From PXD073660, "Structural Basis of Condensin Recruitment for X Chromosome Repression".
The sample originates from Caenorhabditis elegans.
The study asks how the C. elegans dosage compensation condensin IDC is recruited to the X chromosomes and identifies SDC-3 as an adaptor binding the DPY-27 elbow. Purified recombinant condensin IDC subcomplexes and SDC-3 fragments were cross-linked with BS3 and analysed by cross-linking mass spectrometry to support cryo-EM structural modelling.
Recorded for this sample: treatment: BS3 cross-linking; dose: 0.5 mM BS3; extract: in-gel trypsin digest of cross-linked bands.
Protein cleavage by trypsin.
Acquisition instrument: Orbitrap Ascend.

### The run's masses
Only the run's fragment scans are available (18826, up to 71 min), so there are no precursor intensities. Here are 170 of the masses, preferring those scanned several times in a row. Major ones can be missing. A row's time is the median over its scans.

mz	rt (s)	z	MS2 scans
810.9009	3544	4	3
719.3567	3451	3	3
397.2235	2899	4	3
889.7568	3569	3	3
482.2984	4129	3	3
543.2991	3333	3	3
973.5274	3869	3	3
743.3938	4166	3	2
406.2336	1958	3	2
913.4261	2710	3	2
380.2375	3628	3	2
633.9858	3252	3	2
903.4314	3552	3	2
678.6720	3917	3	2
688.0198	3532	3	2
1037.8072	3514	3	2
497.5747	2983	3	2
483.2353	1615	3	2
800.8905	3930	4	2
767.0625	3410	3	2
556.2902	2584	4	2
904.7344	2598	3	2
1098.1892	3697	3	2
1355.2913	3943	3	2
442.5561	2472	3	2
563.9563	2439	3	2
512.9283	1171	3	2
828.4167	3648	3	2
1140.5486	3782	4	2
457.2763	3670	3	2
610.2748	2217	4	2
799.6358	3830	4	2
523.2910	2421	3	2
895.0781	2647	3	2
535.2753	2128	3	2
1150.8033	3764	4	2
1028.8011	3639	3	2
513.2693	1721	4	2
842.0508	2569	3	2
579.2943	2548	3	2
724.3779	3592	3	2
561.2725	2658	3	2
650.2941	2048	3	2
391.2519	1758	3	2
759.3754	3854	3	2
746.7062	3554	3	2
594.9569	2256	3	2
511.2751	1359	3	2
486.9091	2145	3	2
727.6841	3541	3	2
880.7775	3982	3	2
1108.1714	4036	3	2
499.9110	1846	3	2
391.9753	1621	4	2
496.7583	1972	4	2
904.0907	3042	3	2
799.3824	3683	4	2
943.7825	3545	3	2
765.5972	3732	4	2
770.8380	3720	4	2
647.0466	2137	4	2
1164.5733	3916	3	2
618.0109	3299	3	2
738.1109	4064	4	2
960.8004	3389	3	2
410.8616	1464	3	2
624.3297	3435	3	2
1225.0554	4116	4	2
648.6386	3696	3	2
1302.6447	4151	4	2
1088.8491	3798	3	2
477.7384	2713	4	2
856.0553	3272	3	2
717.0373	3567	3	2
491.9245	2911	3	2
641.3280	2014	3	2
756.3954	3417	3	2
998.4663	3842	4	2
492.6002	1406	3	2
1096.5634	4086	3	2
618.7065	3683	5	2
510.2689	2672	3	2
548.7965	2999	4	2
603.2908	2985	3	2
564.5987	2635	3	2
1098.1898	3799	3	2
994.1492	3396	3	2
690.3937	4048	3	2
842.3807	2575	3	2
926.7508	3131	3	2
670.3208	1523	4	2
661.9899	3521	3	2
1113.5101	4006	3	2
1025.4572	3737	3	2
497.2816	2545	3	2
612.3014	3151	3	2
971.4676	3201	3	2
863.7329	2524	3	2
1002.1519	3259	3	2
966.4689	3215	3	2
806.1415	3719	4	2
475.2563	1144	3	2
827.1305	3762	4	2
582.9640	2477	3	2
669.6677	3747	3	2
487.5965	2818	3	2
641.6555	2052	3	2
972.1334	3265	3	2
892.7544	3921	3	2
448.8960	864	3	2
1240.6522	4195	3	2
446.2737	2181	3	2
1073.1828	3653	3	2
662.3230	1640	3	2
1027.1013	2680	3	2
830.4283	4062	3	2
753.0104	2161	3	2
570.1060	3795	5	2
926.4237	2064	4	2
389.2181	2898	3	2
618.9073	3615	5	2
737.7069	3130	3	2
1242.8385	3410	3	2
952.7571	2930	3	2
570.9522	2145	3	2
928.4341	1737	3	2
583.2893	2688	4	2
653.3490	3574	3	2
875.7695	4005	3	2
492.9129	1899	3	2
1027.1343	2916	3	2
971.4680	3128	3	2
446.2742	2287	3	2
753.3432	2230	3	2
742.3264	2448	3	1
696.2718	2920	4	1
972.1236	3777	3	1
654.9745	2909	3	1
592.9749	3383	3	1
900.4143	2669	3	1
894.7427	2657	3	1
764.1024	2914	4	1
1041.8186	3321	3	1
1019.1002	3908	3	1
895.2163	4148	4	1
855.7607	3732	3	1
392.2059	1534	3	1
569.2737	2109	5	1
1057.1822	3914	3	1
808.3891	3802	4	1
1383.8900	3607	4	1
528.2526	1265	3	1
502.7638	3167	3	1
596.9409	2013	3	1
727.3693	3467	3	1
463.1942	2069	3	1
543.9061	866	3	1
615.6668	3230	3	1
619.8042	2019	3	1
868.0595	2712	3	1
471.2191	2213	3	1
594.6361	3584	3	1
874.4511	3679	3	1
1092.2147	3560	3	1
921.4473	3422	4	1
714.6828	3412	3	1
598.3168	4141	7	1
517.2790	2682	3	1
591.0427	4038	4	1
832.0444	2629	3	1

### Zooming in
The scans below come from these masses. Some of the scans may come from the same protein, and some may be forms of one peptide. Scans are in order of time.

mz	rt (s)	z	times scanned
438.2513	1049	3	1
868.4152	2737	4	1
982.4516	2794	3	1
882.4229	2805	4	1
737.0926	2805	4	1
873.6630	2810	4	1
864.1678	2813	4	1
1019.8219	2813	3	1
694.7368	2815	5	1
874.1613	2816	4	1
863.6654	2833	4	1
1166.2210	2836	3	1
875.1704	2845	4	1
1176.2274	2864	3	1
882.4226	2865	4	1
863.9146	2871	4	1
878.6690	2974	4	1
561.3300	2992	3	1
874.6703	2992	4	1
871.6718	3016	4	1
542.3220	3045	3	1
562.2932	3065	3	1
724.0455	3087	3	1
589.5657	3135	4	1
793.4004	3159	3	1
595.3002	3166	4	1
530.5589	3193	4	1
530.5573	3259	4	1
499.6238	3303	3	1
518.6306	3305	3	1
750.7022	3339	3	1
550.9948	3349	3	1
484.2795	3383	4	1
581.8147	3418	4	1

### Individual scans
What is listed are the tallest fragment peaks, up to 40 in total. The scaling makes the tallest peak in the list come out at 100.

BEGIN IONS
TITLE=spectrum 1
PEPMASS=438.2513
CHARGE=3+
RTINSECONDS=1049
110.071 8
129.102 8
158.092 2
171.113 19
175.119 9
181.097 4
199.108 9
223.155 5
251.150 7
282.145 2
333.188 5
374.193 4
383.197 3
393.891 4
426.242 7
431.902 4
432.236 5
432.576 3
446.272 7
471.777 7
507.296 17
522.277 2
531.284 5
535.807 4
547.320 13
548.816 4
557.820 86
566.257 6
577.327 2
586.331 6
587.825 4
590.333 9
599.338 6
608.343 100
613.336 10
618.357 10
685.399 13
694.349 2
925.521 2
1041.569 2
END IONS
Suggested sequence: PTTATRPTAVAAR [secure, 99%]
From: Condensin complex subunit capg-1 (capg-1, G5EFJ4)
Fragment matches: 158.092 (y1-NH3), 171.113 (a2), 175.119 (y1), 181.097 (b2-H2O), 199.108 (b2), 282.145 (b3-H2O), 432.576 (parent-NH3^3), 471.777 (y9^2), 507.296 (y10^2), 548.816 (y11-H2O^2), 557.820 (y11^2), 599.338 (y12-H2O^2), 608.343 (y12^2), 685.399 (y7), 925.521 (y9-NH3)

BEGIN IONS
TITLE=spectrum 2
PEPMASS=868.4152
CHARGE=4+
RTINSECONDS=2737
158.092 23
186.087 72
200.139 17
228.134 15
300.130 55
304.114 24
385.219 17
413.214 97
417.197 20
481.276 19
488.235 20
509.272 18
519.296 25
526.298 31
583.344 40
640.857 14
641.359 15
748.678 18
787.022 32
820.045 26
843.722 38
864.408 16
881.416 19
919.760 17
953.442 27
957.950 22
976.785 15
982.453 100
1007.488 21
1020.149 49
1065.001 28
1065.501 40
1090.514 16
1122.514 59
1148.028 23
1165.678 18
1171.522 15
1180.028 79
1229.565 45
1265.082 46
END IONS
Suggested sequence: NANLISTDIAVDN(+0.98)DVNM(+15.99)EEDDKPGPSRPATVR [secure, 98%]
From: Condensin complex subunit capg-1 (capg-1, G5EFJ4)
Fragment matches: 158.092 (a2), 186.087 (b2), 200.139 (NL-CO internal), 228.134 (NL internal), 300.130 (b3), 304.114 (STD internal), 385.219 (y7-NH3^2), 413.214 (b4), 417.197 (ISTD internal), 509.272 (b5-NH3), 519.296 (y10^2), 526.298 (b5), 583.344 (y11^2), 640.857 (y12^2), 641.359 (y12^2 13C), 748.678 (y20^3), 787.022 (y21^3), 820.045 (y22^3), 843.722 (y23^3), 881.416 (y24^3), 919.760 (y25^3), 953.442 (y26^3), 957.950 (y17^2), 976.785 (b27^3), 982.453 (y27^3), 1007.488 (y18^2), 1020.149 (y28^3), 1065.001 (y19^2), 1065.501 (y19^2 13C), 1090.514 (y20-CH4SO^2), 1122.514 (y20^2), 1148.028 (y21-CH4SO^2), 1165.678 (y11), 1171.522 (y21-NH3^2), 1180.028 (y21^2), 1229.565 (y22^2), 1265.082 (y23^2)

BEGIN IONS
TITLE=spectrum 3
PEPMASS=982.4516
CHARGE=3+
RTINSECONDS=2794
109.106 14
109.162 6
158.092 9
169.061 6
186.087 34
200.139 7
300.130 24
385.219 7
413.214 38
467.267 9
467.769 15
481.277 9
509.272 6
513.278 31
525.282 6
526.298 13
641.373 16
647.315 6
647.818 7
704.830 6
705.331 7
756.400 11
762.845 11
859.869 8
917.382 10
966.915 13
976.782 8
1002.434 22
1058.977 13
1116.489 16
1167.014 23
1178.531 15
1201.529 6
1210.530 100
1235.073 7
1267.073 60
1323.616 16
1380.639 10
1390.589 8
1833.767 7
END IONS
Compared with scan 2, the neutral mass is about 525.30 Da lighter. Shared peaks include scan 2's b2, b3, b4 and b5. Moved by the same mass, divided by the ion's charge: scan 2's y20^2 to 859.869 (y15^2 here), y21^2 to 917.382 (y16^2 here), y22^2 to 966.915 (y17^2 here), y23^2 to 1002.434 (y18^2 here).
Suggested sequence: NANLISTDIAVDNDVNM(+15.99)EEDDKPGPSR [secure, 99%]
From: Condensin complex subunit capg-1 (capg-1, G5EFJ4)
Fragment matches: 158.092 (a2), 169.061 (b2-NH3), 186.087 (b2), 300.130 (b3), 385.219 (a4), 413.214 (b4), 509.272 (b5-NH3), 513.278 (y5), 526.298 (b5), 641.373 (y6), 756.400 (y7), 859.869 (y15^2), 917.382 (y16^2), 966.915 (y17^2), 976.782 (parent-NH3^3), 1002.434 (y18^2), 1058.977 (y19^2), 1116.489 (y20^2), 1167.014 (y21^2), 1178.531 (y22-CH4SO^2), 1201.529 (y22-H2O^2), 1210.530 (y22^2), 1235.073 (y23-CH4SO^2), 1267.073 (y23^2), 1323.616 (y24^2), 1380.639 (y25^2), 1390.589 (y12), 1833.767 (y16)

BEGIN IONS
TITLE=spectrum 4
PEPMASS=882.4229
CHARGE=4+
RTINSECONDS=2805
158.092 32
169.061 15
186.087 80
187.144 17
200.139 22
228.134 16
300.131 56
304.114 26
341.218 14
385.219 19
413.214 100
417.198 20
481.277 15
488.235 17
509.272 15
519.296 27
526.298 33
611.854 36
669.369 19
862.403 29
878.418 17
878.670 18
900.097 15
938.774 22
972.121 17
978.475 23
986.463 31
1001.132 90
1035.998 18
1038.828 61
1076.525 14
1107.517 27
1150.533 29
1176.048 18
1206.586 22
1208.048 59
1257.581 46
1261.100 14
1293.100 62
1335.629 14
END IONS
Suggested sequence: NANLISTDIAVDNDVNM(+15.99)EEDDK(+57.02)PGPSRPATVR [outside chance, 35%]
From: Condensin complex subunit capg-1 (capg-1, G5EFJ4), if the peptide is right
Fragment matches: 158.092 (a2), 169.061 (b2-NH3), 186.087 (b2), 200.139 (NL-CO internal), 228.134 (NL internal), 300.131 (b3), 304.114 (STD internal), 341.218 (NLI internal), 385.219 (y7-NH3^2), 413.214 (b4), 417.198 (ISTD internal), 509.272 (b5-NH3), 519.296 (y10^2), 526.298 (b5), 611.854 (y11^2), 669.369 (y12^2), 862.403 (y23^3), 900.097 (y24^3), 972.121 (y26^3), 986.463 (y17^2), 1001.132 (y27^3), 1035.998 (y18^2), 1038.828 (y28^3), 1076.525 (y29^3), 1150.533 (y20^2), 1176.048 (y21-CH4SO^2), 1208.048 (y21^2), 1257.581 (y22^2), 1261.100 (y23-CH4SO^2), 1293.100 (y23^2)

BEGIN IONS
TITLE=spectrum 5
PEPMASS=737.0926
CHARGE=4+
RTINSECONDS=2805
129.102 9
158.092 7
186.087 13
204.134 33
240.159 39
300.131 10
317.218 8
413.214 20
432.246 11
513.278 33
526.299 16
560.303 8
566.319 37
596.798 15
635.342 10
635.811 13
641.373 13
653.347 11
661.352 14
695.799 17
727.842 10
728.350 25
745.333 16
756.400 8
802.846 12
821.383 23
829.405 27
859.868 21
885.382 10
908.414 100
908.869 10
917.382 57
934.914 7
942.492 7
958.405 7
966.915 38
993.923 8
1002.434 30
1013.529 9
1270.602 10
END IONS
Same neutral mass as scan 3, at another charge and at about the same time. Recurring here: that scan's b5, y5, y6, y7, y15^2, y16^2, y17^2 and y18^2.
Suggested sequence: NANLISTDIAVDNDVNM(+15.99)EEDDKPGPSR [secure, 99%]
From: Condensin complex subunit capg-1 (capg-1, G5EFJ4)
Fragment matches: 158.092 (a2), 186.087 (b2), 300.131 (b3), 413.214 (b4), 513.278 (y5), 526.299 (b5), 641.373 (y6), 695.799 (y12^2), 745.333 (y13^2), 756.400 (y7), 802.846 (y14^2), 829.405 (b8), 859.868 (y15^2), 885.382 (y16-CH4SO^2), 908.869 (y16-NH3^2), 917.382 (y16^2), 934.914 (y17-CH4SO^2), 942.492 (b9), 958.405 (y17-NH3^2), 966.915 (y17^2), 993.923 (y18-NH3^2), 1002.434 (y18^2), 1013.529 (b10)

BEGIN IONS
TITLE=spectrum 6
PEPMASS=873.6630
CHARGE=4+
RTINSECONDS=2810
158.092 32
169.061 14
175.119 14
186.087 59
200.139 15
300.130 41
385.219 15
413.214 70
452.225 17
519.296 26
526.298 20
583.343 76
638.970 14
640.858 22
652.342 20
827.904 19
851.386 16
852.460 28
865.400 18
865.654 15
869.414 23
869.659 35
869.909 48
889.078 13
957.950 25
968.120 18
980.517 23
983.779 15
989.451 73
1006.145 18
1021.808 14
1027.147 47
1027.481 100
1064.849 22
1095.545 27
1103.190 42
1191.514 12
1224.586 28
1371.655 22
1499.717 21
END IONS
Suggested sequence: NANLISTDIAVDNDVNM(+15.99)EEDDKPGPSRPATVR with a sodium ion in place of a proton (+21.982 Da); the site is not settled [uncertain, 40%]
From: Condensin complex subunit capg-1 (capg-1, G5EFJ4), if the peptide is right
Fragment matches: 158.092 (a2), 169.061 (b2-NH3), 175.119 (y1), 186.087 (b2), 300.130 (b3), 385.219 (y7-NH3^2), 413.214 (b4), 519.296 (y10^2), 526.298 (b5), 583.343 (y11^2), 638.970 (y17^3), 640.858 (y12^2), 851.386 (b8), 869.414 (parent-NH3^4), 869.659 (parent-NH3^4 13C), 869.909 (parent-NH3^4 13C2), 957.950 (y17^2), 983.779 (b27^3), 989.451 (y27^3), 1027.147 (y28^3), 1027.481 (y28^3 13C), 1064.849 (y29^3)

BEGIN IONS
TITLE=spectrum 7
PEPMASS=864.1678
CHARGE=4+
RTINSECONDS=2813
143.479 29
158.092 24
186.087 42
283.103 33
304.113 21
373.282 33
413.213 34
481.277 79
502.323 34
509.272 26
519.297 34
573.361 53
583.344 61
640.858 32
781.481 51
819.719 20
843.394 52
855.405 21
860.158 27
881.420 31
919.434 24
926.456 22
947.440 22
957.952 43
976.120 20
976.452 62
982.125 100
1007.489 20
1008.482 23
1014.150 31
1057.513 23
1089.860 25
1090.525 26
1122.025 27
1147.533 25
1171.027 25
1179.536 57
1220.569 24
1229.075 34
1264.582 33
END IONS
Against scan 2, this peptide measures about 16.99 Da lighter. Shared peaks include that scan's b2, b4, y10^2, y11^2 and y12^2.
Suggested sequence: NANLISTDIAVDNDVNMEEDDKPGPSRPATVR [uncertain, 60%]
From: Condensin complex subunit capg-1 (capg-1, G5EFJ4), if the peptide is right
Fragment matches: 158.092 (a2), 186.087 (b2), 283.103 (b3-NH3), 304.113 (STD internal), 413.213 (b4), 509.272 (b5-NH3), 519.297 (y10^2), 583.344 (y11^2), 640.858 (y12^2)

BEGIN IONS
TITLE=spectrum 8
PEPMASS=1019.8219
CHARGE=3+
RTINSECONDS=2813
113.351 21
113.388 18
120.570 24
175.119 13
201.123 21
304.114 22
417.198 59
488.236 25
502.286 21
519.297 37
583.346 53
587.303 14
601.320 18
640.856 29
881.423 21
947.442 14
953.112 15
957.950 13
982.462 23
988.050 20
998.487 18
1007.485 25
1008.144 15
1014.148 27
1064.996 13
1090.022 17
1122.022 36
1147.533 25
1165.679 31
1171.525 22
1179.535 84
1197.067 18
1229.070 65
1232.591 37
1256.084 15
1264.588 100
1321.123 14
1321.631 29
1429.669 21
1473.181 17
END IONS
Compared with scan 2, this peptide measures about 413.19 Da lighter. Recurring here: that scan's y10^2, y11, y11^2, y12^2, y17^2, y18^2 and y19^2.
Suggested sequence: ISTDIAVDNDVNM(+15.99)EEDDKPGPSRPATVR [probable, 90%]
From: Condensin complex subunit capg-1 (capg-1, G5EFJ4)
Fragment matches: 175.119 (y1), 201.123 (b2), 304.114 (STD internal), 417.198 (b4), 519.297 (y10^2), 583.346 (y11^2), 601.320 (b6), 640.856 (y12^2), 953.112 (y26^3), 957.950 (y17^2), 998.487 (y18-H2O^2), 1007.485 (y18^2), 1014.148 (parent-NH3^3), 1064.996 (y19^2), 1090.022 (y20-CH4SO^2), 1122.022 (y20^2), 1147.533 (y21-CH4SO^2), 1165.679 (y11), 1179.535 (y21^2), 1197.067 (y22-CH4SO^2), 1229.070 (y22^2), 1232.591 (y23-CH4SO^2), 1256.084 (y23-NH3^2), 1264.588 (y23^2), 1321.123 (y24^2), 1321.631 (y24^2 13C)

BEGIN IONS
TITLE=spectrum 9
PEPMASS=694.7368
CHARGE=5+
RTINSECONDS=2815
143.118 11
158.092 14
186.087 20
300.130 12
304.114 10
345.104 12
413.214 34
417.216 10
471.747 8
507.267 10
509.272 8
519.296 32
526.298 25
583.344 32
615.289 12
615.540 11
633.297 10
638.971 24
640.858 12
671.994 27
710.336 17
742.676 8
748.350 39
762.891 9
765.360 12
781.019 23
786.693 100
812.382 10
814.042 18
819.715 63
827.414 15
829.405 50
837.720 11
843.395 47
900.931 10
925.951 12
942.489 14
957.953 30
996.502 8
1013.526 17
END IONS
Compared with scan 2, the neutral mass is about 0.98 Da lighter. Recurring here: that scan's b2, b3, b4, b5, y10^2, y11^2, y12^2 and y17^2. Moved by the same mass, divided by the ion's charge: that scan's y20^3 to 748.350, y21^3 to 786.693, y22^3 to 819.715, y23^3 to 843.395.
Suggested sequence: NANLISTDIAVDNDVNM(+15.99)EEDDKPGPSRPATVR [secure, 99%]
From: Condensin complex subunit capg-1 (capg-1, G5EFJ4)
Fragment matches: 158.092 (a2), 186.087 (b2), 300.130 (b3), 304.114 (STD internal), 345.104 (DND internal), 413.214 (b4), 509.272 (b5-NH3), 519.296 (y10^2), 526.298 (b5), 583.344 (y11^2), 638.971 (y17^3), 640.858 (y12^2), 671.994 (y18^3), 710.336 (y19^3), 748.350 (y20^3), 762.891 (y14^2), 786.693 (y21^3), 812.382 (b8-NH3), 819.715 (y22^3), 827.414 (y15^2), 829.405 (b8), 843.395 (y23^3), 900.931 (y16^2), 925.951 (y17-CH4SO^2), 942.489 (b9), 957.953 (y17^2), 996.502 (b10-NH3), 1013.526 (b10)

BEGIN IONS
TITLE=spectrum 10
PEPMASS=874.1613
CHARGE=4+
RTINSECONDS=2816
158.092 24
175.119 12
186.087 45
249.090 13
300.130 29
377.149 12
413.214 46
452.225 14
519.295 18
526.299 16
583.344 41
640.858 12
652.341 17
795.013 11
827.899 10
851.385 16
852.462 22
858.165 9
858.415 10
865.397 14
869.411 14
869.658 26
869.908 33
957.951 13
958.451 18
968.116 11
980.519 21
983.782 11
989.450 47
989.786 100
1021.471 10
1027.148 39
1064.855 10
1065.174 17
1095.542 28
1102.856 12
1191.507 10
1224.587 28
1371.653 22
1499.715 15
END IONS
Suggested sequence: NANLISTDIAVDNDVNM(+15.99)EEDDKPGPSRPATVR + an aluminium ion in place of three protons (+23.958 Da) (site open) [uncertain, 40%]
From: Condensin complex subunit capg-1 (capg-1, G5EFJ4), if the peptide is right
Fragment matches: 158.092 (a2), 175.119 (y1), 186.087 (b2), 300.130 (b3), 413.214 (b4), 519.295 (y10^2), 526.299 (b5), 583.344 (y11^2), 640.858 (y12^2), 851.385 (y23^3), 869.658 (parent-H2O^4), 869.908 (parent-NH3^4), 957.951 (y17^2), 958.451 (y17^2 13C), 1191.507 (y21^2)

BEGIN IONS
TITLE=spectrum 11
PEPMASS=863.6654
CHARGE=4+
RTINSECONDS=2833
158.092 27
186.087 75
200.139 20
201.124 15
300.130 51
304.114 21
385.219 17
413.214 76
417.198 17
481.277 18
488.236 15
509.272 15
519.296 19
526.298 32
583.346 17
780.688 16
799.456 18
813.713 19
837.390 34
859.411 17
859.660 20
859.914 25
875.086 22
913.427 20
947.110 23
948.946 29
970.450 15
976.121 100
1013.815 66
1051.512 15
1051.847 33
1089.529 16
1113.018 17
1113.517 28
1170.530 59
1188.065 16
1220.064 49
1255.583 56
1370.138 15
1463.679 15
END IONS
Suggested sequence: NANLISTDIAVDNDVNM(+15.99)EEDD(-18.01)KPGPSRPATVR [outside chance, 10%] / NANLISTDIAVDNDVNM(+15.99)EED(-18.01)DKPGPSRPATVR [outside chance, 10%] / NANLISTDIAVDNDVNM(+15.99)EE(-18.01)DDKPGPSRPATVR [outside chance, 10%] / NANLISTDIAVDNDVNM(+15.99)E(-18.01)EDDKPGPSRPATVR [outside chance, 10%]
These differ only in where the modification sits.
From: Condensin complex subunit capg-1 (capg-1, G5EFJ4), if the peptide is right
Fragment matches for the first candidate: 158.092 (a2), 186.087 (b2), 201.124 (IS internal), 300.130 (b3), 304.114 (STD internal), 385.219 (y7-NH3^2), 413.214 (b4), 417.198 (ISTD internal), 509.272 (b5-NH3), 519.296 (y10^2), 526.298 (b5), 583.346 (y11^2), 780.688 (y21^3), 813.713 (y22^3), 837.390 (y23^3), 859.411 (parent-NH3^4), 859.660 (parent-NH3^4 13C), 859.914 (parent-NH3^4 13C2), 875.086 (y24^3), 913.427 (y25^3), 947.110 (y26^3), 948.946 (y17^2), 970.450 (b27^3), 976.121 (y27^3), 1013.815 (y28^3), 1051.512 (y29^3), 1051.847 (y29^3 13C), 1089.529 (y30^3), 1113.018 (y20^2), 1113.517 (y20^2 13C), 1170.530 (y21^2), 1188.065 (y22-CH4SO^2), 1220.064 (y22^2), 1255.583 (y23^2), 1463.679 (y27^2)

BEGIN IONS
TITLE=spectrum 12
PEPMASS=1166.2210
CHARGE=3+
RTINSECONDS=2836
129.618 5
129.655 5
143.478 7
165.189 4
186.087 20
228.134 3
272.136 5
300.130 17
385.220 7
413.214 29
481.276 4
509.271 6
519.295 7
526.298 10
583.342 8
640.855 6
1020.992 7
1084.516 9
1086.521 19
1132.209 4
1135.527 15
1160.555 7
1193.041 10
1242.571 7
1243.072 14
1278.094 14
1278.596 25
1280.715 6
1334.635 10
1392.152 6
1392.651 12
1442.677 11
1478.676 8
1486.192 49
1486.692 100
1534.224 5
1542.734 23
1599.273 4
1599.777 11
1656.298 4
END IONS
Suggested sequence: unknown

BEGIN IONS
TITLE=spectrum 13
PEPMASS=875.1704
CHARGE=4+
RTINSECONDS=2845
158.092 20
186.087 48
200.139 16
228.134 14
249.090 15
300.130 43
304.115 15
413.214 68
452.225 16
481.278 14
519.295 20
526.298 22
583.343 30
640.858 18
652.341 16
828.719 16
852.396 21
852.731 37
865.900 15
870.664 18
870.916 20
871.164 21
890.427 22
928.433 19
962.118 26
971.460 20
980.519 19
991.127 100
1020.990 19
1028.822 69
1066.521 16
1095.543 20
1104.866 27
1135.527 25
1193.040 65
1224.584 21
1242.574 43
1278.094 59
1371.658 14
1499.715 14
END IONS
Suggested sequence: not identified

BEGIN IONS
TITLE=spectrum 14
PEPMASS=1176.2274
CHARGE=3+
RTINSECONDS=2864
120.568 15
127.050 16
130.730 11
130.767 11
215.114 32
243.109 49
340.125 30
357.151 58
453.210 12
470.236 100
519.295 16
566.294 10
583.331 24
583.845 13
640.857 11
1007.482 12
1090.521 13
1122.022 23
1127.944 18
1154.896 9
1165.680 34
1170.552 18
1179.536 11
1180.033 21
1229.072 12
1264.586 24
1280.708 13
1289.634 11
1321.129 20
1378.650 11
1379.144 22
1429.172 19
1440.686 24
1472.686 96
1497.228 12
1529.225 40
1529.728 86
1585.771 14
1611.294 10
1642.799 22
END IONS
Suggested sequence: (+57.02)-NANLISTDIAVDNDVNM(+15.99)EEDDKPGPSRPATVR [outside chance, 35%]
From: Condensin complex subunit capg-1 (capg-1, G5EFJ4), if the peptide is right
Fragment matches: 215.114 (a2), 243.109 (b2), 340.125 (b3-NH3), 357.151 (b3), 453.210 (b4-NH3), 470.236 (b4), 519.295 (y10^2), 566.294 (b5-NH3), 640.857 (y12^2), 1007.482 (y18^2), 1122.022 (y20^2), 1154.896 (parent-CH4SO^3), 1165.680 (y11), 1170.552 (parent-NH3^3), 1179.536 (y21^2), 1180.033 (y21^2 13C), 1229.072 (y22^2), 1264.586 (y23^2), 1280.708 (y12), 1321.129 (y24^2), 1378.650 (y25^2), 1379.144 (y25^2 13C), 1429.172 (y26^2), 1440.686 (y27-CH4SO^2), 1472.686 (y27^2), 1497.228 (y28-CH4SO^2), 1529.225 (y28^2), 1529.728 (y28^2 13C), 1585.771 (y29^2), 1642.799 (y30^2)

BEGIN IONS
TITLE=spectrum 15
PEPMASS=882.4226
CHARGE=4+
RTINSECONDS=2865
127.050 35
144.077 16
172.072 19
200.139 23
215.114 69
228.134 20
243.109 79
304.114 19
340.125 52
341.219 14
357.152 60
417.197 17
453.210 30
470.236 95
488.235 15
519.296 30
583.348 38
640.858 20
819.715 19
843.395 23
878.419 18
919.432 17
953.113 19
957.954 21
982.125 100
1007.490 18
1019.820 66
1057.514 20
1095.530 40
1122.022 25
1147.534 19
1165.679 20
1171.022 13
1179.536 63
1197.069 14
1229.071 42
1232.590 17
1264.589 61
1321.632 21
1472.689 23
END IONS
Relative to scan 9, the neutral mass is about 57.01 Da heavier. The peaks in common include scan 9's y10^2, y11^2, y12^2, y17^2, y22^3 and y23^3. Moved by the same mass: scan 9's b2 to 243.109, b3 to 357.152, b4 to 470.236.
Suggested sequence: (+57.02)-NANLISTDIAVDNDVNM(+15.99)EEDDKPGPSRPATVR [favoured, 70%]
From: Condensin complex subunit capg-1 (capg-1, G5EFJ4), if the peptide is right
Fragment matches: 144.077 (a1), 172.072 (b1), 200.139 (NL-CO internal), 215.114 (a2), 228.134 (NL internal), 243.109 (b2), 304.114 (STD internal), 340.125 (b3-NH3), 341.219 (NLI internal), 357.152 (b3), 417.197 (ISTD internal), 453.210 (b4-NH3), 470.236 (b4), 519.296 (y10^2), 583.348 (y11^2), 640.858 (y12^2), 819.715 (y22^3), 843.395 (y23^3), 919.432 (y25^3), 953.113 (y26^3), 957.954 (y17^2), 982.125 (y27^3), 1007.490 (y18^2), 1019.820 (y28^3), 1057.514 (y29^3), 1095.530 (y30^3), 1122.022 (y20^2), 1147.534 (y21-CH4SO^2), 1165.679 (y11), 1171.022 (y21-NH3^2), 1179.536 (y21^2), 1197.069 (y22-CH4SO^2), 1229.071 (y22^2), 1232.590 (y23-CH4SO^2), 1264.589 (y23^2), 1472.689 (y27^2)

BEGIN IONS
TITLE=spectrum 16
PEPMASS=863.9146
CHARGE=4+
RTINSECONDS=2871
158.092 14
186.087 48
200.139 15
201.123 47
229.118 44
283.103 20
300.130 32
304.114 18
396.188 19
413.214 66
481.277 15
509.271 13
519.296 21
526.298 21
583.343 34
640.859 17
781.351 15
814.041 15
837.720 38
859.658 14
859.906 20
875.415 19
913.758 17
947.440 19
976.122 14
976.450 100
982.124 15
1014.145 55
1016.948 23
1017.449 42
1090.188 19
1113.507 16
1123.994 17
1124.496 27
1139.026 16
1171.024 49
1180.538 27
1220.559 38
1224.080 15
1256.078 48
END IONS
Suggested sequence: NANLISTDIAVDN(-17.03)DVNM(+15.99)EEDDKPGPSRPATVR [outside chance, 20%] / NANLISTDIAVDNDVN(-17.03)M(+15.99)EEDDKPGPSRPATVR [outside chance, 20%]
These differ only in where the modification sits.
From: Condensin complex subunit capg-1 (capg-1, G5EFJ4), if the peptide is right
Fragment matches for the first candidate: 158.092 (a2), 186.087 (b2), 201.123 (IS internal), 229.118 (DI internal), 283.103 (b3-NH3), 300.130 (b3), 304.114 (STD internal), 396.188 (b4-NH3), 413.214 (b4), 509.271 (b5-NH3), 519.296 (y10^2), 526.298 (b5), 583.343 (y11^2), 640.859 (y12^2), 814.041 (y22^3), 837.720 (y23^3), 859.658 (parent-NH3^4), 859.906 (parent-NH3^4 13C), 875.415 (y24^3), 913.758 (y25^3), 947.440 (y26^3), 976.450 (y27^3), 1014.145 (y28^3), 1113.507 (y20^2), 1139.026 (y21-CH4SO^2), 1171.024 (y21^2), 1220.559 (y22^2), 1224.080 (y23-CH4SO^2), 1256.078 (y23^2)

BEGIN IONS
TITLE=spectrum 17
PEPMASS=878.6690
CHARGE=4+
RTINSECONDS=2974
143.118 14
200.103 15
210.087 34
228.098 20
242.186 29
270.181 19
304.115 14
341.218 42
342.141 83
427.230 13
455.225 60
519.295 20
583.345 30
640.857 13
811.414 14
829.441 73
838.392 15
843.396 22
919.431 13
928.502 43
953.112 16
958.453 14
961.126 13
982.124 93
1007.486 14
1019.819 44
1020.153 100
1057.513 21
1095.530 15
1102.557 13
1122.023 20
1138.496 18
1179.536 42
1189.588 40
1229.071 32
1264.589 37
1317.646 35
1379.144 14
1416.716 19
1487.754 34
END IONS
Suggested sequence: (+42.01)-NANLISTDIAVDNDVNM(+15.99)EEDDKPGPSRPATVR [outside chance, 35%]
From: Condensin complex subunit capg-1 (capg-1, G5EFJ4), if the peptide is right
Fragment matches: 200.103 (a2), 210.087 (b2-H2O), 228.098 (b2), 304.115 (STD internal), 341.218 (NLI internal), 342.141 (b3), 427.230 (a4), 455.225 (b4), 519.295 (y10^2), 583.345 (y11^2), 640.857 (y12^2), 843.396 (y23^3), 919.431 (y25^3), 953.112 (y26^3), 982.124 (y27^3), 1007.486 (y18^2), 1019.819 (y28^3), 1020.153 (y28^3 13C), 1057.513 (y29^3), 1095.530 (y30^3), 1122.023 (y20^2), 1179.536 (y21^2), 1229.071 (y22^2), 1264.589 (y23^2)

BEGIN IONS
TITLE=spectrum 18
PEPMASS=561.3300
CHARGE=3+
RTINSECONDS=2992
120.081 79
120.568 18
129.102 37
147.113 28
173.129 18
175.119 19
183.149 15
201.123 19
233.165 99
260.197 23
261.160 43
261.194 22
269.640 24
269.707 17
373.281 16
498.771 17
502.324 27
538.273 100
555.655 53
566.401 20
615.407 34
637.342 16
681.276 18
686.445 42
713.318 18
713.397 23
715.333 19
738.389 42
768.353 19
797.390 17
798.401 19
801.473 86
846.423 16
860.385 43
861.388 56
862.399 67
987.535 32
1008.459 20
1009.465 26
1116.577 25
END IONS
Suggested sequence: KKPLVEE(+57.02)DALEILK [favoured, 75%] / KKPLVE(+57.02)EDALEILK [outside chance, 5%] / KKPLVEED(+57.02)ALEILK [outside chance, 5%]
These differ only in where the modification sits.
From: Condensin complex subunit capg-1 (capg-1, G5EFJ4)
Fragment matches for the first candidate: 129.102 (b2^2), 147.113 (y1), 260.197 (y2), 373.281 (y3), 498.771 (b8^2), 502.324 (y4), 555.655 (parent-NH3^3), 566.401 (b5), 615.407 (y5), 686.445 (y6), 713.397 (y12^2), 801.473 (y7), 987.535 (y8), 1116.577 (y9)

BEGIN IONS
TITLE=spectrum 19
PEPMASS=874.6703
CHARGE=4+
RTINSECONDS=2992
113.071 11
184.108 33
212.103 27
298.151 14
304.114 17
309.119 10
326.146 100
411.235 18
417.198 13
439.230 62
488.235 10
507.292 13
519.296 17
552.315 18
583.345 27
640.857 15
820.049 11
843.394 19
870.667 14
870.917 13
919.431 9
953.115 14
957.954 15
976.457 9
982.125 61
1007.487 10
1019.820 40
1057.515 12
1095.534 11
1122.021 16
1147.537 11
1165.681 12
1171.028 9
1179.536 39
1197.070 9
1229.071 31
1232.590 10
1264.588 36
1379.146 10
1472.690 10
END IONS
Suggested sequence: (+26.02)-NANLISTDIAVDNDVNM(+15.99)EEDDKPGPSRPATVR [uncertain, 40%]
From: Condensin complex subunit capg-1 (capg-1, G5EFJ4), if the peptide is right
Fragment matches: 113.071 (a1), 184.108 (a2), 212.103 (b2), 298.151 (a3), 304.114 (STD internal), 309.119 (b3-NH3), 326.146 (b3), 411.235 (a4), 417.198 (ISTD internal), 439.230 (b4), 519.296 (y10^2), 552.315 (b5), 583.345 (y11^2), 640.857 (y12^2), 843.394 (y23^3), 919.431 (y25^3), 953.115 (y26^3), 957.954 (y17^2), 982.125 (y27^3), 1007.487 (y18^2), 1019.820 (y28^3), 1057.515 (y29^3), 1095.534 (y30^3), 1122.021 (y20^2), 1147.537 (y21-CH4SO^2), 1165.681 (y11), 1171.028 (y21-NH3^2), 1179.536 (y21^2), 1197.070 (y22-CH4SO^2), 1229.071 (y22^2), 1232.590 (y23-CH4SO^2), 1264.588 (y23^2), 1472.690 (y27^2)

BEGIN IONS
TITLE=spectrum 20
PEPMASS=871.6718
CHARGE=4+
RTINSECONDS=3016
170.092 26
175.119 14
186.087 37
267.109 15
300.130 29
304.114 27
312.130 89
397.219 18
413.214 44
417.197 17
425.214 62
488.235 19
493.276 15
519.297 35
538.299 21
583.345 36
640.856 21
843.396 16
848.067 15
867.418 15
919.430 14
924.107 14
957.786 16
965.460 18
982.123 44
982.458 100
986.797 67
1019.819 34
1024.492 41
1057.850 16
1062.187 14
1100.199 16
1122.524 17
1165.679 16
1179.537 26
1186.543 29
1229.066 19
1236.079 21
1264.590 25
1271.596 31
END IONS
Suggested sequence: NANLISTDIAVDNDVNM(+15.99)E(+14.02)EDDKPGPSRPATVR [outside chance, 15%] / NANLISTDIAVDNDVNM(+15.99)EE(+14.02)DDKPGPSRPATVR [outside chance, 15%]
These differ only in where the modification sits.
From: Condensin complex subunit capg-1 (capg-1, G5EFJ4), if the peptide is right
Fragment matches for the first candidate: 175.119 (y1), 186.087 (b2), 300.130 (b3), 304.114 (STD internal), 413.214 (b4), 417.197 (ISTD internal), 519.297 (y10^2), 583.345 (y11^2), 640.856 (y12^2), 848.067 (y23^3), 867.418 (parent-NH3^4), 924.107 (y25^3), 957.786 (y26^3), 986.797 (y27^3), 1024.492 (y28^3), 1062.187 (y29^3), 1100.199 (y30^3), 1165.679 (y11), 1186.543 (y21^2), 1236.079 (y22^2), 1271.596 (y23^2)

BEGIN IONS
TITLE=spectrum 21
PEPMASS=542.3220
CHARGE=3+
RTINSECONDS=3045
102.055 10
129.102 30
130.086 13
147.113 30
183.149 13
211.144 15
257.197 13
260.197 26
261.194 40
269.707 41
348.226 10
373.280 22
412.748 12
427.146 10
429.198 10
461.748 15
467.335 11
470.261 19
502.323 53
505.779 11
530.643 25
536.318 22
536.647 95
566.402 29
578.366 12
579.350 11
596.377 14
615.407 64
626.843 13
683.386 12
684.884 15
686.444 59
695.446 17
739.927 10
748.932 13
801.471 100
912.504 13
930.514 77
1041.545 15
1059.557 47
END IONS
Suggested sequence: KKPLVEEDALEILK [secure, 99%]
From: Condensin complex subunit capg-1 (capg-1, G5EFJ4)
Fragment matches: 102.055 (imm. E), 129.102 (b2^2), 130.086 (y1-NH3), 147.113 (y1), 183.149 (PL-CO internal), 211.144 (PL internal), 257.197 (b2), 260.197 (y2), 348.226 (b6^2), 373.280 (y3), 412.748 (b7^2), 429.198 (EDAL internal), 461.748 (b8-NH3^2), 467.335 (b4), 470.261 (b8^2), 502.323 (y4), 505.779 (b9^2), 536.318 (parent-H2O^3), 536.647 (parent-NH3^3), 566.402 (b5), 615.407 (y5), 626.843 (b11^2), 683.386 (b12^2), 684.884 (y12^2), 686.444 (y6), 695.446 (b6), 739.927 (b13^2), 748.932 (y13^2), 801.471 (y7), 912.504 (y8-H2O), 930.514 (y8), 1041.545 (y9-H2O), 1059.557 (y9)

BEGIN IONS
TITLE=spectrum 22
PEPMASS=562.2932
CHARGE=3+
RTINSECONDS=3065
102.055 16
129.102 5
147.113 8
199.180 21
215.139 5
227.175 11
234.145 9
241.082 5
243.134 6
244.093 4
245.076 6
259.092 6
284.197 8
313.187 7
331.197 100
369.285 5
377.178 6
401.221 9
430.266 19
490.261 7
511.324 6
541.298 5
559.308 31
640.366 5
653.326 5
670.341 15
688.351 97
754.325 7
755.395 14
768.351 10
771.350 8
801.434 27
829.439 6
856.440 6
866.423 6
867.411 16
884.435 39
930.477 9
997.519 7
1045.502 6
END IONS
Suggested sequence: ILGLNEDEIEEVPSK [secure, 99%]
From: Condensin complex subunit capg-1 (capg-1, G5EFJ4)
Fragment matches: 102.055 (imm. E), 129.102 (y1-H2O), 147.113 (y1), 199.180 (a2), 215.139 (EI-CO internal), 227.175 (b2), 234.145 (y2), 241.082 (EE-H2O internal), 243.134 (EI internal), 244.093 (NE internal), 245.076 (ED internal), 259.092 (EE internal), 284.197 (b3), 313.187 (y3-H2O), 331.197 (y3), 401.221 (y7^2), 430.266 (y4), 511.324 (b5), 541.298 (y5-H2O), 559.308 (y5), 640.366 (b6), 670.341 (y6-H2O), 688.351 (y6), 755.395 (b7), 801.434 (y7), 856.440 (a8), 866.423 (b8-H2O), 867.411 (b8-NH3), 884.435 (b8), 930.477 (y8), 997.519 (b9), 1045.502 (y9)

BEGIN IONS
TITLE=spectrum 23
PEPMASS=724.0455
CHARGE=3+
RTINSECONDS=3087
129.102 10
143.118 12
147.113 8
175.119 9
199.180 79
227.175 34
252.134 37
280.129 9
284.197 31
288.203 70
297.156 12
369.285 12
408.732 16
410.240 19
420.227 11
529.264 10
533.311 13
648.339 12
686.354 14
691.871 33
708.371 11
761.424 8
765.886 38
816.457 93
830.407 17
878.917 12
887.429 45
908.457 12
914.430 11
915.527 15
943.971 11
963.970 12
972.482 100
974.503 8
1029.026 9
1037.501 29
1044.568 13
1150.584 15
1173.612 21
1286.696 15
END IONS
Against scan 22, this peptide measures about 485.26 Da heavier. The peaks in common include that scan's b2 and b3. Moved by the same mass: that scan's y3 to 816.457 (y7 here), y4 to 915.527 (y8 here), y5 to 1044.568 (y9 here), y6 to 1173.612 (y10 here), y7 to 1286.696 (y11 here).
Suggested sequence: ILGLNEDEIEEVPSKTDLR [secure, 99%]
From: Condensin complex subunit capg-1 (capg-1, G5EFJ4)
Fragment matches: 175.119 (y1), 199.180 (a2), 227.175 (b2), 284.197 (b3), 288.203 (y2), 408.732 (y7^2), 529.264 (PSKTD internal), 686.354 (y18^3), 708.371 (y12^2), 765.886 (y13^2), 816.457 (y7), 830.407 (y14^2), 878.917 (y15-NH3^2), 887.429 (y15^2), 915.527 (y8), 943.971 (y16^2), 963.970 (y17-NH3^2), 972.482 (y17^2), 1029.026 (y18^2), 1044.568 (y9), 1173.612 (y10), 1286.696 (y11)

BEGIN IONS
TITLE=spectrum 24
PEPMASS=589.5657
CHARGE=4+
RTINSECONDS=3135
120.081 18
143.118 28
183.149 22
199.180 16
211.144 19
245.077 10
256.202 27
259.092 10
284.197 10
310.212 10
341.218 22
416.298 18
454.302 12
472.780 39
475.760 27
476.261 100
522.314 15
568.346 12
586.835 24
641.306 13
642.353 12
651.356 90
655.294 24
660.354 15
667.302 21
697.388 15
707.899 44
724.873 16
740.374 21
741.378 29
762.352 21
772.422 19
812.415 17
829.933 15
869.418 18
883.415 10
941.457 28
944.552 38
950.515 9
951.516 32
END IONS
Suggested sequence: (+57.02)-ILGLNEDEIEEVPSKTDLRK [favoured, 75%]
From: Condensin complex subunit capg-1 (capg-1, G5EFJ4), if the peptide is right
Fragment matches: 143.118 (a1), 245.077 (ED internal), 256.202 (a2), 259.092 (EE internal), 284.197 (b2), 341.218 (b3), 416.298 (y3), 454.302 (b4), 472.780 (y8^2), 522.314 (y9^2), 568.346 (b5), 586.835 (y10^2), 642.353 (y11-H2O^2), 651.356 (y11^2), 697.388 (b6), 707.899 (y12^2), 772.422 (y13^2), 812.415 (b7), 829.933 (y14^2), 941.457 (b8), 944.552 (y8)

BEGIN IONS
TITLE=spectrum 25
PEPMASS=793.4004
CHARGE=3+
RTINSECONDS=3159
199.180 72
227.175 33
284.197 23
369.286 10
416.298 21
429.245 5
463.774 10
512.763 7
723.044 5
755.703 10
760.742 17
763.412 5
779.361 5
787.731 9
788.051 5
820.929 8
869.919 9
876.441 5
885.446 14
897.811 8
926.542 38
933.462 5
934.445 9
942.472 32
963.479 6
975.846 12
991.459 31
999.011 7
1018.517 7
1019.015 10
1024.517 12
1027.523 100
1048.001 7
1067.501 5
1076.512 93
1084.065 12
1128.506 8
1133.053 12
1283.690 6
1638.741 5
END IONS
Relative to scan 23, this peptide measures about 208.06 Da heavier. Recurring here: that scan's b2 and b3. Shifted by that mass, divided by the ion's charge: that scan's y7 to 1024.517 (y8 here), y7^2 to 512.763 (y8^2 here), y13^2 to 869.919 (y14^2 here), y14^2 to 934.445 (y15^2 here), y15^2 to 991.459 (y16^2 here).
Suggested sequence: ILGLNEDEIEEVPS(+79.97)KTDLRK [uncertain, 55%] / ILGLNEDEIEEVPSKT(+79.97)DLRK [uncertain, 40%]
These differ only in where the modification sits.
From: Condensin complex subunit capg-1 (capg-1, G5EFJ4)
Fragment matches for the first candidate: 199.180 (a2), 227.175 (b2), 284.197 (b3), 416.298 (y3), 463.774 (y8-H3PO4^2), 512.763 (y8^2), 755.703 (y19^3), 760.742 (parent-H3PO4^3), 763.412 (y13-H3PO4^2), 787.731 (parent-NH3^3), 820.929 (y14-H3PO4^2), 869.919 (y14^2), 885.446 (y15-H3PO4^2), 926.542 (y8-H3PO4), 934.445 (y15^2), 942.472 (y16-H3PO4^2), 991.459 (y16^2), 999.011 (y17-H3PO4^2), 1024.517 (y8), 1027.523 (y18-H3PO4^2), 1048.001 (y17^2), 1067.501 (y18-H2O^2), 1076.512 (y18^2), 1084.065 (y19-H3PO4^2), 1133.053 (y19^2), 1283.690 (y11-H3PO4)

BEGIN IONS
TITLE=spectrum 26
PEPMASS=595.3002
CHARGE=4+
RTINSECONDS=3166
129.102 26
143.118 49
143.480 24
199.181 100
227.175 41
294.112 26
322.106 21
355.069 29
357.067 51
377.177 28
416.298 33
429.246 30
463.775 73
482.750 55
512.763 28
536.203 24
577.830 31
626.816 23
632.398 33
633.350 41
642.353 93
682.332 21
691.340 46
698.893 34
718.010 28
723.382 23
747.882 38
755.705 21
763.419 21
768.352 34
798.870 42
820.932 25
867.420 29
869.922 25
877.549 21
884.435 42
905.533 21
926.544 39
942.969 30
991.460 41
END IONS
Relative to scan 23, the neutral mass is about 208.06 Da heavier. The peaks in common include that scan's b2. Moved by the same mass, divided by the ion's charge: that scan's y7^2 to 512.763 (y8^2 here), y13^2 to 869.922 (y14^2 here), y15^2 to 991.460 (y16^2 here), y18^3 to 755.705 (y19^3 here).
Suggested sequence: ILGLNEDEIEEVPS(+79.97)KTDLRK [favoured, 70%] / ILGLNEDEIEEVPSKT(+79.97)DLRK [outside chance, 25%]
These differ only in where the modification sits.
From: Condensin complex subunit capg-1 (capg-1, G5EFJ4)
Fragment matches for the first candidate: 129.102 (y1-H2O), 199.181 (a2), 227.175 (b2), 416.298 (y3), 463.775 (y8-H3PO4^2), 512.763 (y8^2), 577.830 (y10-H3PO4^2), 626.816 (y10^2), 642.353 (y11-H3PO4^2), 682.332 (y11-H2O^2), 691.340 (y11^2), 698.893 (y12-H3PO4^2), 718.010 (y18^3), 747.882 (y12^2), 755.705 (y19^3), 763.419 (y13-H3PO4^2), 820.932 (y14-H3PO4^2), 869.922 (y14^2), 884.435 (b8), 926.544 (y8-H3PO4), 991.460 (y16^2)

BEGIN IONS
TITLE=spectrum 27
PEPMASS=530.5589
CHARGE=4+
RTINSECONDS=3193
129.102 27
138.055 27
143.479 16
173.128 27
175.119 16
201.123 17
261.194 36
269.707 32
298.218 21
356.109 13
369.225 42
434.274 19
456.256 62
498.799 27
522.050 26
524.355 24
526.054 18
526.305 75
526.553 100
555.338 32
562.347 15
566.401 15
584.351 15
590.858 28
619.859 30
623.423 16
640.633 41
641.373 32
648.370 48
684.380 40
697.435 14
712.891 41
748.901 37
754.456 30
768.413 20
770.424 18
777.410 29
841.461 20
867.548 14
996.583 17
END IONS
Relative to scan 21, this peptide measures about 494.26 Da heavier. The peaks in common include that scan's b2^2 and b5. Moved by the same mass: scan 21's y1 to 641.373 (y5 here), y2 to 754.456 (y6 here), y3 to 867.548 (y7 here), y4 to 996.583 (y8 here).
Suggested sequence: KKPLVEEDALEILK(+57.02)SPPR [favoured, 70%]
From: Condensin complex subunit capg-1 (capg-1, G5EFJ4), if the peptide is right
Fragment matches: 129.102 (b2^2), 175.119 (y1), 369.225 (y3), 434.274 (y7^2), 456.256 (y4), 498.799 (y8^2), 526.054 (parent-H2O^4), 526.305 (parent-NH3^4), 526.553 (parent-NH3^4 13C), 555.338 (y9^2), 566.401 (b5), 590.858 (y10^2), 641.373 (y5), 648.370 (y11^2), 712.891 (y12^2), 754.456 (y6), 768.413 (y13-H2O^2), 777.410 (y13^2), 867.548 (y7), 996.583 (y8)

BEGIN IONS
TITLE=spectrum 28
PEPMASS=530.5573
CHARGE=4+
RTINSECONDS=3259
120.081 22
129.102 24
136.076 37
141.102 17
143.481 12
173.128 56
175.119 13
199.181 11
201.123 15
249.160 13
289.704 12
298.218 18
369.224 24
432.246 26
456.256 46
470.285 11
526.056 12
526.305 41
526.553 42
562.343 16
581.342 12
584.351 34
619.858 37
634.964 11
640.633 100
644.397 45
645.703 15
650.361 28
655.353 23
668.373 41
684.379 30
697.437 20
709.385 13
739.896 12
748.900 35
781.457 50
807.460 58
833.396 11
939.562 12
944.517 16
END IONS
Suggested sequence: KK(+57.02)PLVEEDALEILKSPPR [uncertain, 55%] / K(+57.02)KPLVEEDALEILKSPPR [outside chance, 5%]
These differ only in where the modification sits.
From: Condensin complex subunit capg-1 (capg-1, G5EFJ4), if the peptide is right
Fragment matches for the first candidate: 175.119 (y1), 369.224 (y3), 456.256 (y4), 470.285 (y8^2), 526.056 (parent-H2O^4), 526.305 (parent-NH3^4), 526.553 (parent-NH3^4 13C), 562.343 (y10^2), 584.351 (y5), 619.858 (y11^2), 655.353 (b11^2), 684.379 (y12^2), 697.437 (y6), 739.896 (y13-H2O^2), 748.900 (y13^2), 939.562 (y8)

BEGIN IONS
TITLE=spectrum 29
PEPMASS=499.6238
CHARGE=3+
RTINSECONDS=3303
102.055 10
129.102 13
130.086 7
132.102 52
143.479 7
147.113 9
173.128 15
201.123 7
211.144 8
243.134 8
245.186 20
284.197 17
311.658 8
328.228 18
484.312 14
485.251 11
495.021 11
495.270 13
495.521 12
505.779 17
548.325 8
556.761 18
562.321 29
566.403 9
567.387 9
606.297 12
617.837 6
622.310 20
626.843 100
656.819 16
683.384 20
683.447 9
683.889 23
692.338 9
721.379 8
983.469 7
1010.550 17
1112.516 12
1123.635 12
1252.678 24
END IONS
Compared with scan 21, the neutral mass is about 128.09 Da lighter. The peaks in common include scan 21's b2^2, b5, b9^2, b11^2 and b12^2. Moved by the same mass: that scan's y2 to 132.102 (y1 here), y3 to 245.186 (y2 here).
Suggested sequence: KKPLVEEDALEIL [secure, 99%]
From: Condensin complex subunit capg-1 (capg-1, G5EFJ4)
Fragment matches: 102.055 (imm. E), 129.102 (b2^2), 132.102 (y1), 211.144 (PL internal), 243.134 (LE internal), 245.186 (y2), 505.779 (b9^2), 562.321 (b10^2), 566.403 (b5), 617.837 (b11-H2O^2), 626.843 (b11^2), 683.384 (b12^2), 683.889 (b12^2 13C), 1010.550 (b9), 1123.635 (b10), 1252.678 (b11)

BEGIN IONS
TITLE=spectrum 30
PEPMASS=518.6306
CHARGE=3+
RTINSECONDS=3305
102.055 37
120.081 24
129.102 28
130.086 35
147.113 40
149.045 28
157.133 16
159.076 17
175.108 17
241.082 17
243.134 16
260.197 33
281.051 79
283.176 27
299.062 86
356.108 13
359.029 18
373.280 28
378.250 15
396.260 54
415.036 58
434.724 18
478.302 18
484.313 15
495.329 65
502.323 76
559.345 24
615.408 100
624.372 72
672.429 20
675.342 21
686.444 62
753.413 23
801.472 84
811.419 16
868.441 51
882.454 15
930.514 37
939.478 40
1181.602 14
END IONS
Suggested sequence: (+57.02)-KPLVEEDALEILK [uncertain, 45%] / K(+57.02)PLVEEDALEILK [outside chance, 25%]
These differ only in where the modification sits.
From: Condensin complex subunit capg-1 (capg-1, G5EFJ4), if the peptide is right
Fragment matches for the first candidate: 102.055 (imm. E), 129.102 (y1-H2O), 130.086 (y1-NH3), 147.113 (y1), 243.134 (LE internal), 260.197 (y2), 283.176 (b2), 373.280 (y3), 378.250 (b3-H2O), 396.260 (b3), 434.724 (b7^2), 478.302 (b4-NH3), 484.313 (y4-H2O), 495.329 (b4), 502.323 (y4), 615.408 (y5), 624.372 (b5), 686.444 (y6), 753.413 (b6), 801.472 (y7), 868.441 (b7), 930.514 (y8), 939.478 (b8), 1181.602 (b10)

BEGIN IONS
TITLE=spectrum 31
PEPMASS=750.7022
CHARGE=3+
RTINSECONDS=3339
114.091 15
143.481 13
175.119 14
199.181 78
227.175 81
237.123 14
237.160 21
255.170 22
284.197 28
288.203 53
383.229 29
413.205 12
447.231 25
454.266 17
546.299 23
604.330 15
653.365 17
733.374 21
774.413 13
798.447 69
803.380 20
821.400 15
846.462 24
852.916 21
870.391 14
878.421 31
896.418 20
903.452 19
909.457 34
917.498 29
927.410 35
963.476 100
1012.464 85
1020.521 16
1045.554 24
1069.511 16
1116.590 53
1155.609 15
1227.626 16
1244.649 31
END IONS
Against scan 23, this peptide measures about 79.97 Da heavier. The peaks in common include scan 23's b2, b3, y1 and y2. Moved by the same mass, divided by the ion's charge: that scan's y7 to 896.418, y14^2 to 870.391, y15^2 to 927.410, y17^2 to 1012.464.
Suggested sequence: ILGLNEDEIEEVPS(+79.97)KTDLR [uncertain, 55%] / ILGLNEDEIEEVPSKT(+79.97)DLR [outside chance, 35%]
These differ only in where the modification sits.
From: Condensin complex subunit capg-1 (capg-1, G5EFJ4)
Fragment matches for the first candidate: 175.119 (y1), 199.181 (a2), 227.175 (b2), 284.197 (b3), 288.203 (y2), 798.447 (y7-H3PO4), 821.400 (y14-H3PO4^2), 870.391 (y14^2), 896.418 (y7), 927.410 (y15^2), 963.476 (y17-H3PO4^2), 1012.464 (y17^2), 1155.609 (y10-H3PO4)

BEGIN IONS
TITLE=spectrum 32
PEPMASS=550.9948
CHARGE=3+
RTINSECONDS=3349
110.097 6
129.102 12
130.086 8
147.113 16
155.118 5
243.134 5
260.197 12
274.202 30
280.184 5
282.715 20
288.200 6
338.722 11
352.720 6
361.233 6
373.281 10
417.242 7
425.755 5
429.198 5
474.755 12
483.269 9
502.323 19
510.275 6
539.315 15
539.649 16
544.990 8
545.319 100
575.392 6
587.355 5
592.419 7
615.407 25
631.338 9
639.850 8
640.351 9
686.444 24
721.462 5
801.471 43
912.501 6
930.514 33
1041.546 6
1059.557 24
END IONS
Against scan 21, this peptide measures about 26.02 Da heavier. The peaks in common include that scan's y2, y3, y4, y5, y6, y7, y8 and y9. Moved by the same mass, divided by the ion's charge: scan 21's b5 to 592.419, b6 to 721.462, b6^2 to 361.233, b7^2 to 425.755, b8^2 to 483.269.
Suggested sequence: (+26.02)-KKPLVEEDALEILK [probable, 90%]
From: Condensin complex subunit capg-1 (capg-1, G5EFJ4)
Fragment matches: 129.102 (y1-H2O), 130.086 (y1-NH3), 147.113 (y1), 155.118 (b1), 243.134 (LE internal), 260.197 (y2), 288.200 (b5-NH3^2), 352.720 (b6-NH3^2), 361.233 (b6^2), 373.281 (y3), 417.242 (b7-NH3^2), 425.755 (b7^2), 429.198 (EDAL internal), 474.755 (b8-NH3^2), 483.269 (b8^2), 502.323 (y4), 510.275 (b9-NH3^2), 544.990 (parent-H2O^3), 545.319 (parent-NH3^3), 575.392 (b5-NH3), 592.419 (b5), 615.407 (y5), 631.338 (b11-NH3^2), 639.850 (b11^2), 640.351 (b11^2 13C), 686.444 (y6), 721.462 (b6), 801.471 (y7), 912.501 (y8-H2O), 930.514 (y8), 1041.546 (y9-H2O), 1059.557 (y9)

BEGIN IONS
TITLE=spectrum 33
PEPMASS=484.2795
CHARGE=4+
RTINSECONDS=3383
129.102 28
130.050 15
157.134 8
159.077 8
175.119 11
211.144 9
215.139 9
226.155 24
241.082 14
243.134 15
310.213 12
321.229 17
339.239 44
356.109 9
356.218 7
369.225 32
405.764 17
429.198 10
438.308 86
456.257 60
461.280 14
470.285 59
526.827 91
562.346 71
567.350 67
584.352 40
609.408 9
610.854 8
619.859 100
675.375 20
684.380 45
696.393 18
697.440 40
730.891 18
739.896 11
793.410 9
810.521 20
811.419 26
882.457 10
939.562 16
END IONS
Suggested sequence: KPLVEEDALEILKSPPR [secure, 99%]
From: Condensin complex subunit capg-1 (capg-1, G5EFJ4)
Fragment matches: 175.119 (y1), 211.144 (b4-NH3^2), 215.139 (LE-CO internal), 226.155 (b2), 243.134 (LE internal), 310.213 (PLV internal), 321.229 (b3-H2O), 339.239 (b3), 356.218 (LEI internal), 369.225 (y3), 405.764 (y7^2), 429.198 (EDAL internal), 438.308 (b4), 456.257 (y4), 461.280 (y8-H2O^2), 470.285 (y8^2), 526.827 (y9^2), 562.346 (y10^2), 567.350 (b5), 584.352 (y5), 610.854 (y11-H2O^2), 619.859 (y11^2), 675.375 (y12-H2O^2), 684.380 (y12^2), 696.393 (b6), 697.440 (y6), 739.896 (y13-H2O^2), 793.410 (b7-H2O), 810.521 (y7), 811.419 (b7), 882.457 (b8), 939.562 (y8)

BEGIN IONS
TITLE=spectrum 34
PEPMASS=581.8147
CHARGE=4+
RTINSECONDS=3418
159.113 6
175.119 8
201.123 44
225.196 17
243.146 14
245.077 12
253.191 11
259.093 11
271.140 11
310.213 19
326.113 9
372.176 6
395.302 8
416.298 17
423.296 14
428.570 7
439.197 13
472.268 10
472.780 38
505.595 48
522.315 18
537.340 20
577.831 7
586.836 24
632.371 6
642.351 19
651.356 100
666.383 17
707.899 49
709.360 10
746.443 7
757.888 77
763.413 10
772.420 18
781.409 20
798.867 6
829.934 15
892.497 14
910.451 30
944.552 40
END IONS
Suggested sequence: (+26.02)-ILGLNEDEIEEVPSKTDLRK [probable, 85%]
From: Condensin complex subunit capg-1 (capg-1, G5EFJ4)
Fragment matches: 225.196 (a2), 245.077 (ED internal), 253.191 (b2), 259.093 (EE internal), 310.213 (b3), 372.176 (EIE internal), 395.302 (a4), 416.298 (y3), 423.296 (b4), 472.268 (y12^3), 472.780 (y8^2), 522.315 (y9^2), 537.340 (b5), 577.831 (y10-H2O^2), 586.836 (y10^2), 632.371 (y5), 642.351 (y11-H2O^2), 651.356 (y11^2), 666.383 (b6), 707.899 (y12^2), 772.420 (y13^2), 781.409 (b7), 829.934 (y14^2), 910.451 (b8), 944.552 (y8)

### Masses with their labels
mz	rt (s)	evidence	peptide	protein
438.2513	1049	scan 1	PTTATRPTAVAAR	capg-1
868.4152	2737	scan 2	NANLISTDIAVDN(+0.98)DVNM(+15.99)EEDDKPGPSRPATVR	capg-1
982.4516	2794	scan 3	NANLISTDIAVDNDVNM(+15.99)EEDDKPGPSR	capg-1
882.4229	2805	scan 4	NANLISTDIAVDNDVNM(+15.99)EEDDK(+57.02)PGPSRPATVR (only a guess)	capg-1, if the peptide is right
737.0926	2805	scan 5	NANLISTDIAVDNDVNM(+15.99)EEDDKPGPSR	capg-1
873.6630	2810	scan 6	NANLISTDIAVDNDVNM(+15.99)EEDDKPGPSRPATVR and a sodium ion in place of a proton (+21.982 Da), position not fixed by the fragments (only a guess)	capg-1, if the peptide is right
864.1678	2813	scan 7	NANLISTDIAVDNDVNMEEDDKPGPSRPATVR (uncertain)	capg-1, if the peptide is right
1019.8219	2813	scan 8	ISTDIAVDNDVNM(+15.99)EEDDKPGPSRPATVR	capg-1
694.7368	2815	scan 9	NANLISTDIAVDNDVNM(+15.99)EEDDKPGPSRPATVR	capg-1
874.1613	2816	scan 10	NANLISTDIAVDNDVNM(+15.99)EEDDKPGPSRPATVR with an aluminium ion in place of three protons (+23.958 Da) (unlocalised) (only a guess)	capg-1, if the peptide is right
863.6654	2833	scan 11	NANLISTDIAVDNDVNM(+15.99)EEDD(-18.01)KPGPSRPATVR (only a guess)	capg-1, if the peptide is right
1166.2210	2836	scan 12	unknown	-
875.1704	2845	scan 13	unknown	-
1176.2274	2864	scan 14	(+57.02)-NANLISTDIAVDNDVNM(+15.99)EEDDKPGPSRPATVR (only a guess)	capg-1, if the peptide is right
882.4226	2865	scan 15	(+57.02)-NANLISTDIAVDNDVNM(+15.99)EEDDKPGPSRPATVR (uncertain)	capg-1, if the peptide is right
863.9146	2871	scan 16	NANLISTDIAVDN(-17.03)DVNM(+15.99)EEDDKPGPSRPATVR (only a guess)	capg-1, if the peptide is right
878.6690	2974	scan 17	(+42.01)-NANLISTDIAVDNDVNM(+15.99)EEDDKPGPSRPATVR (only a guess)	capg-1, if the peptide is right
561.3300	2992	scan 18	KKPLVEE(+57.02)DALEILK (site uncertain)	capg-1
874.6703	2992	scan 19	(+26.02)-NANLISTDIAVDNDVNM(+15.99)EEDDKPGPSRPATVR (only a guess)	capg-1, if the peptide is right
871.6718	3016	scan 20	NANLISTDIAVDNDVNM(+15.99)E(+14.02)EDDKPGPSRPATVR (only a guess)	capg-1, if the peptide is right
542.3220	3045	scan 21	KKPLVEEDALEILK	capg-1
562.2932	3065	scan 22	ILGLNEDEIEEVPSK	capg-1
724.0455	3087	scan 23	ILGLNEDEIEEVPSKTDLR	capg-1
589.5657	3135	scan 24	(+57.02)-ILGLNEDEIEEVPSKTDLRK (uncertain)	capg-1, if the peptide is right
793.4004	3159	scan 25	ILGLNEDEIEEVPS(+79.97)KTDLRK (site uncertain)	capg-1
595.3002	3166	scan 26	ILGLNEDEIEEVPS(+79.97)KTDLRK (site uncertain)	capg-1
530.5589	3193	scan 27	KKPLVEEDALEILK(+57.02)SPPR (uncertain)	capg-1, if the peptide is right
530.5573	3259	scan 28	KK(+57.02)PLVEEDALEILKSPPR (uncertain)	capg-1, if the peptide is right
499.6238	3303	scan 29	KKPLVEEDALEIL	capg-1
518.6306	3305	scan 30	(+57.02)-KPLVEEDALEILK (only a guess)	capg-1, if the peptide is right
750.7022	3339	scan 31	ILGLNEDEIEEVPS(+79.97)KTDLR (site uncertain)	capg-1
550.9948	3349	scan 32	(+26.02)-KKPLVEEDALEILK	capg-1
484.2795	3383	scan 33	KPLVEEDALEILKSPPR	capg-1
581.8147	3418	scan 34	(+26.02)-ILGLNEDEIEEVPSKTDLRK	capg-1

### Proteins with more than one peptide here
- Scans 1, 2, 3, 5, 8, 9, 18, 21, 22, 23, 25, 26, 29, 31, 32, 33 and 34: 10 peptides of Condensin complex subunit capg-1 (capg-1, G5EFJ4). These scans cover residues 1025-1044, 1055-1086, 1101-1118 and 1127-1139 of its 1153 residues. Scans 4, 6, 7, 10, 11, 14, 15, 16, 17, 19, 20, 24, 27, 28 and 30 may belong here too.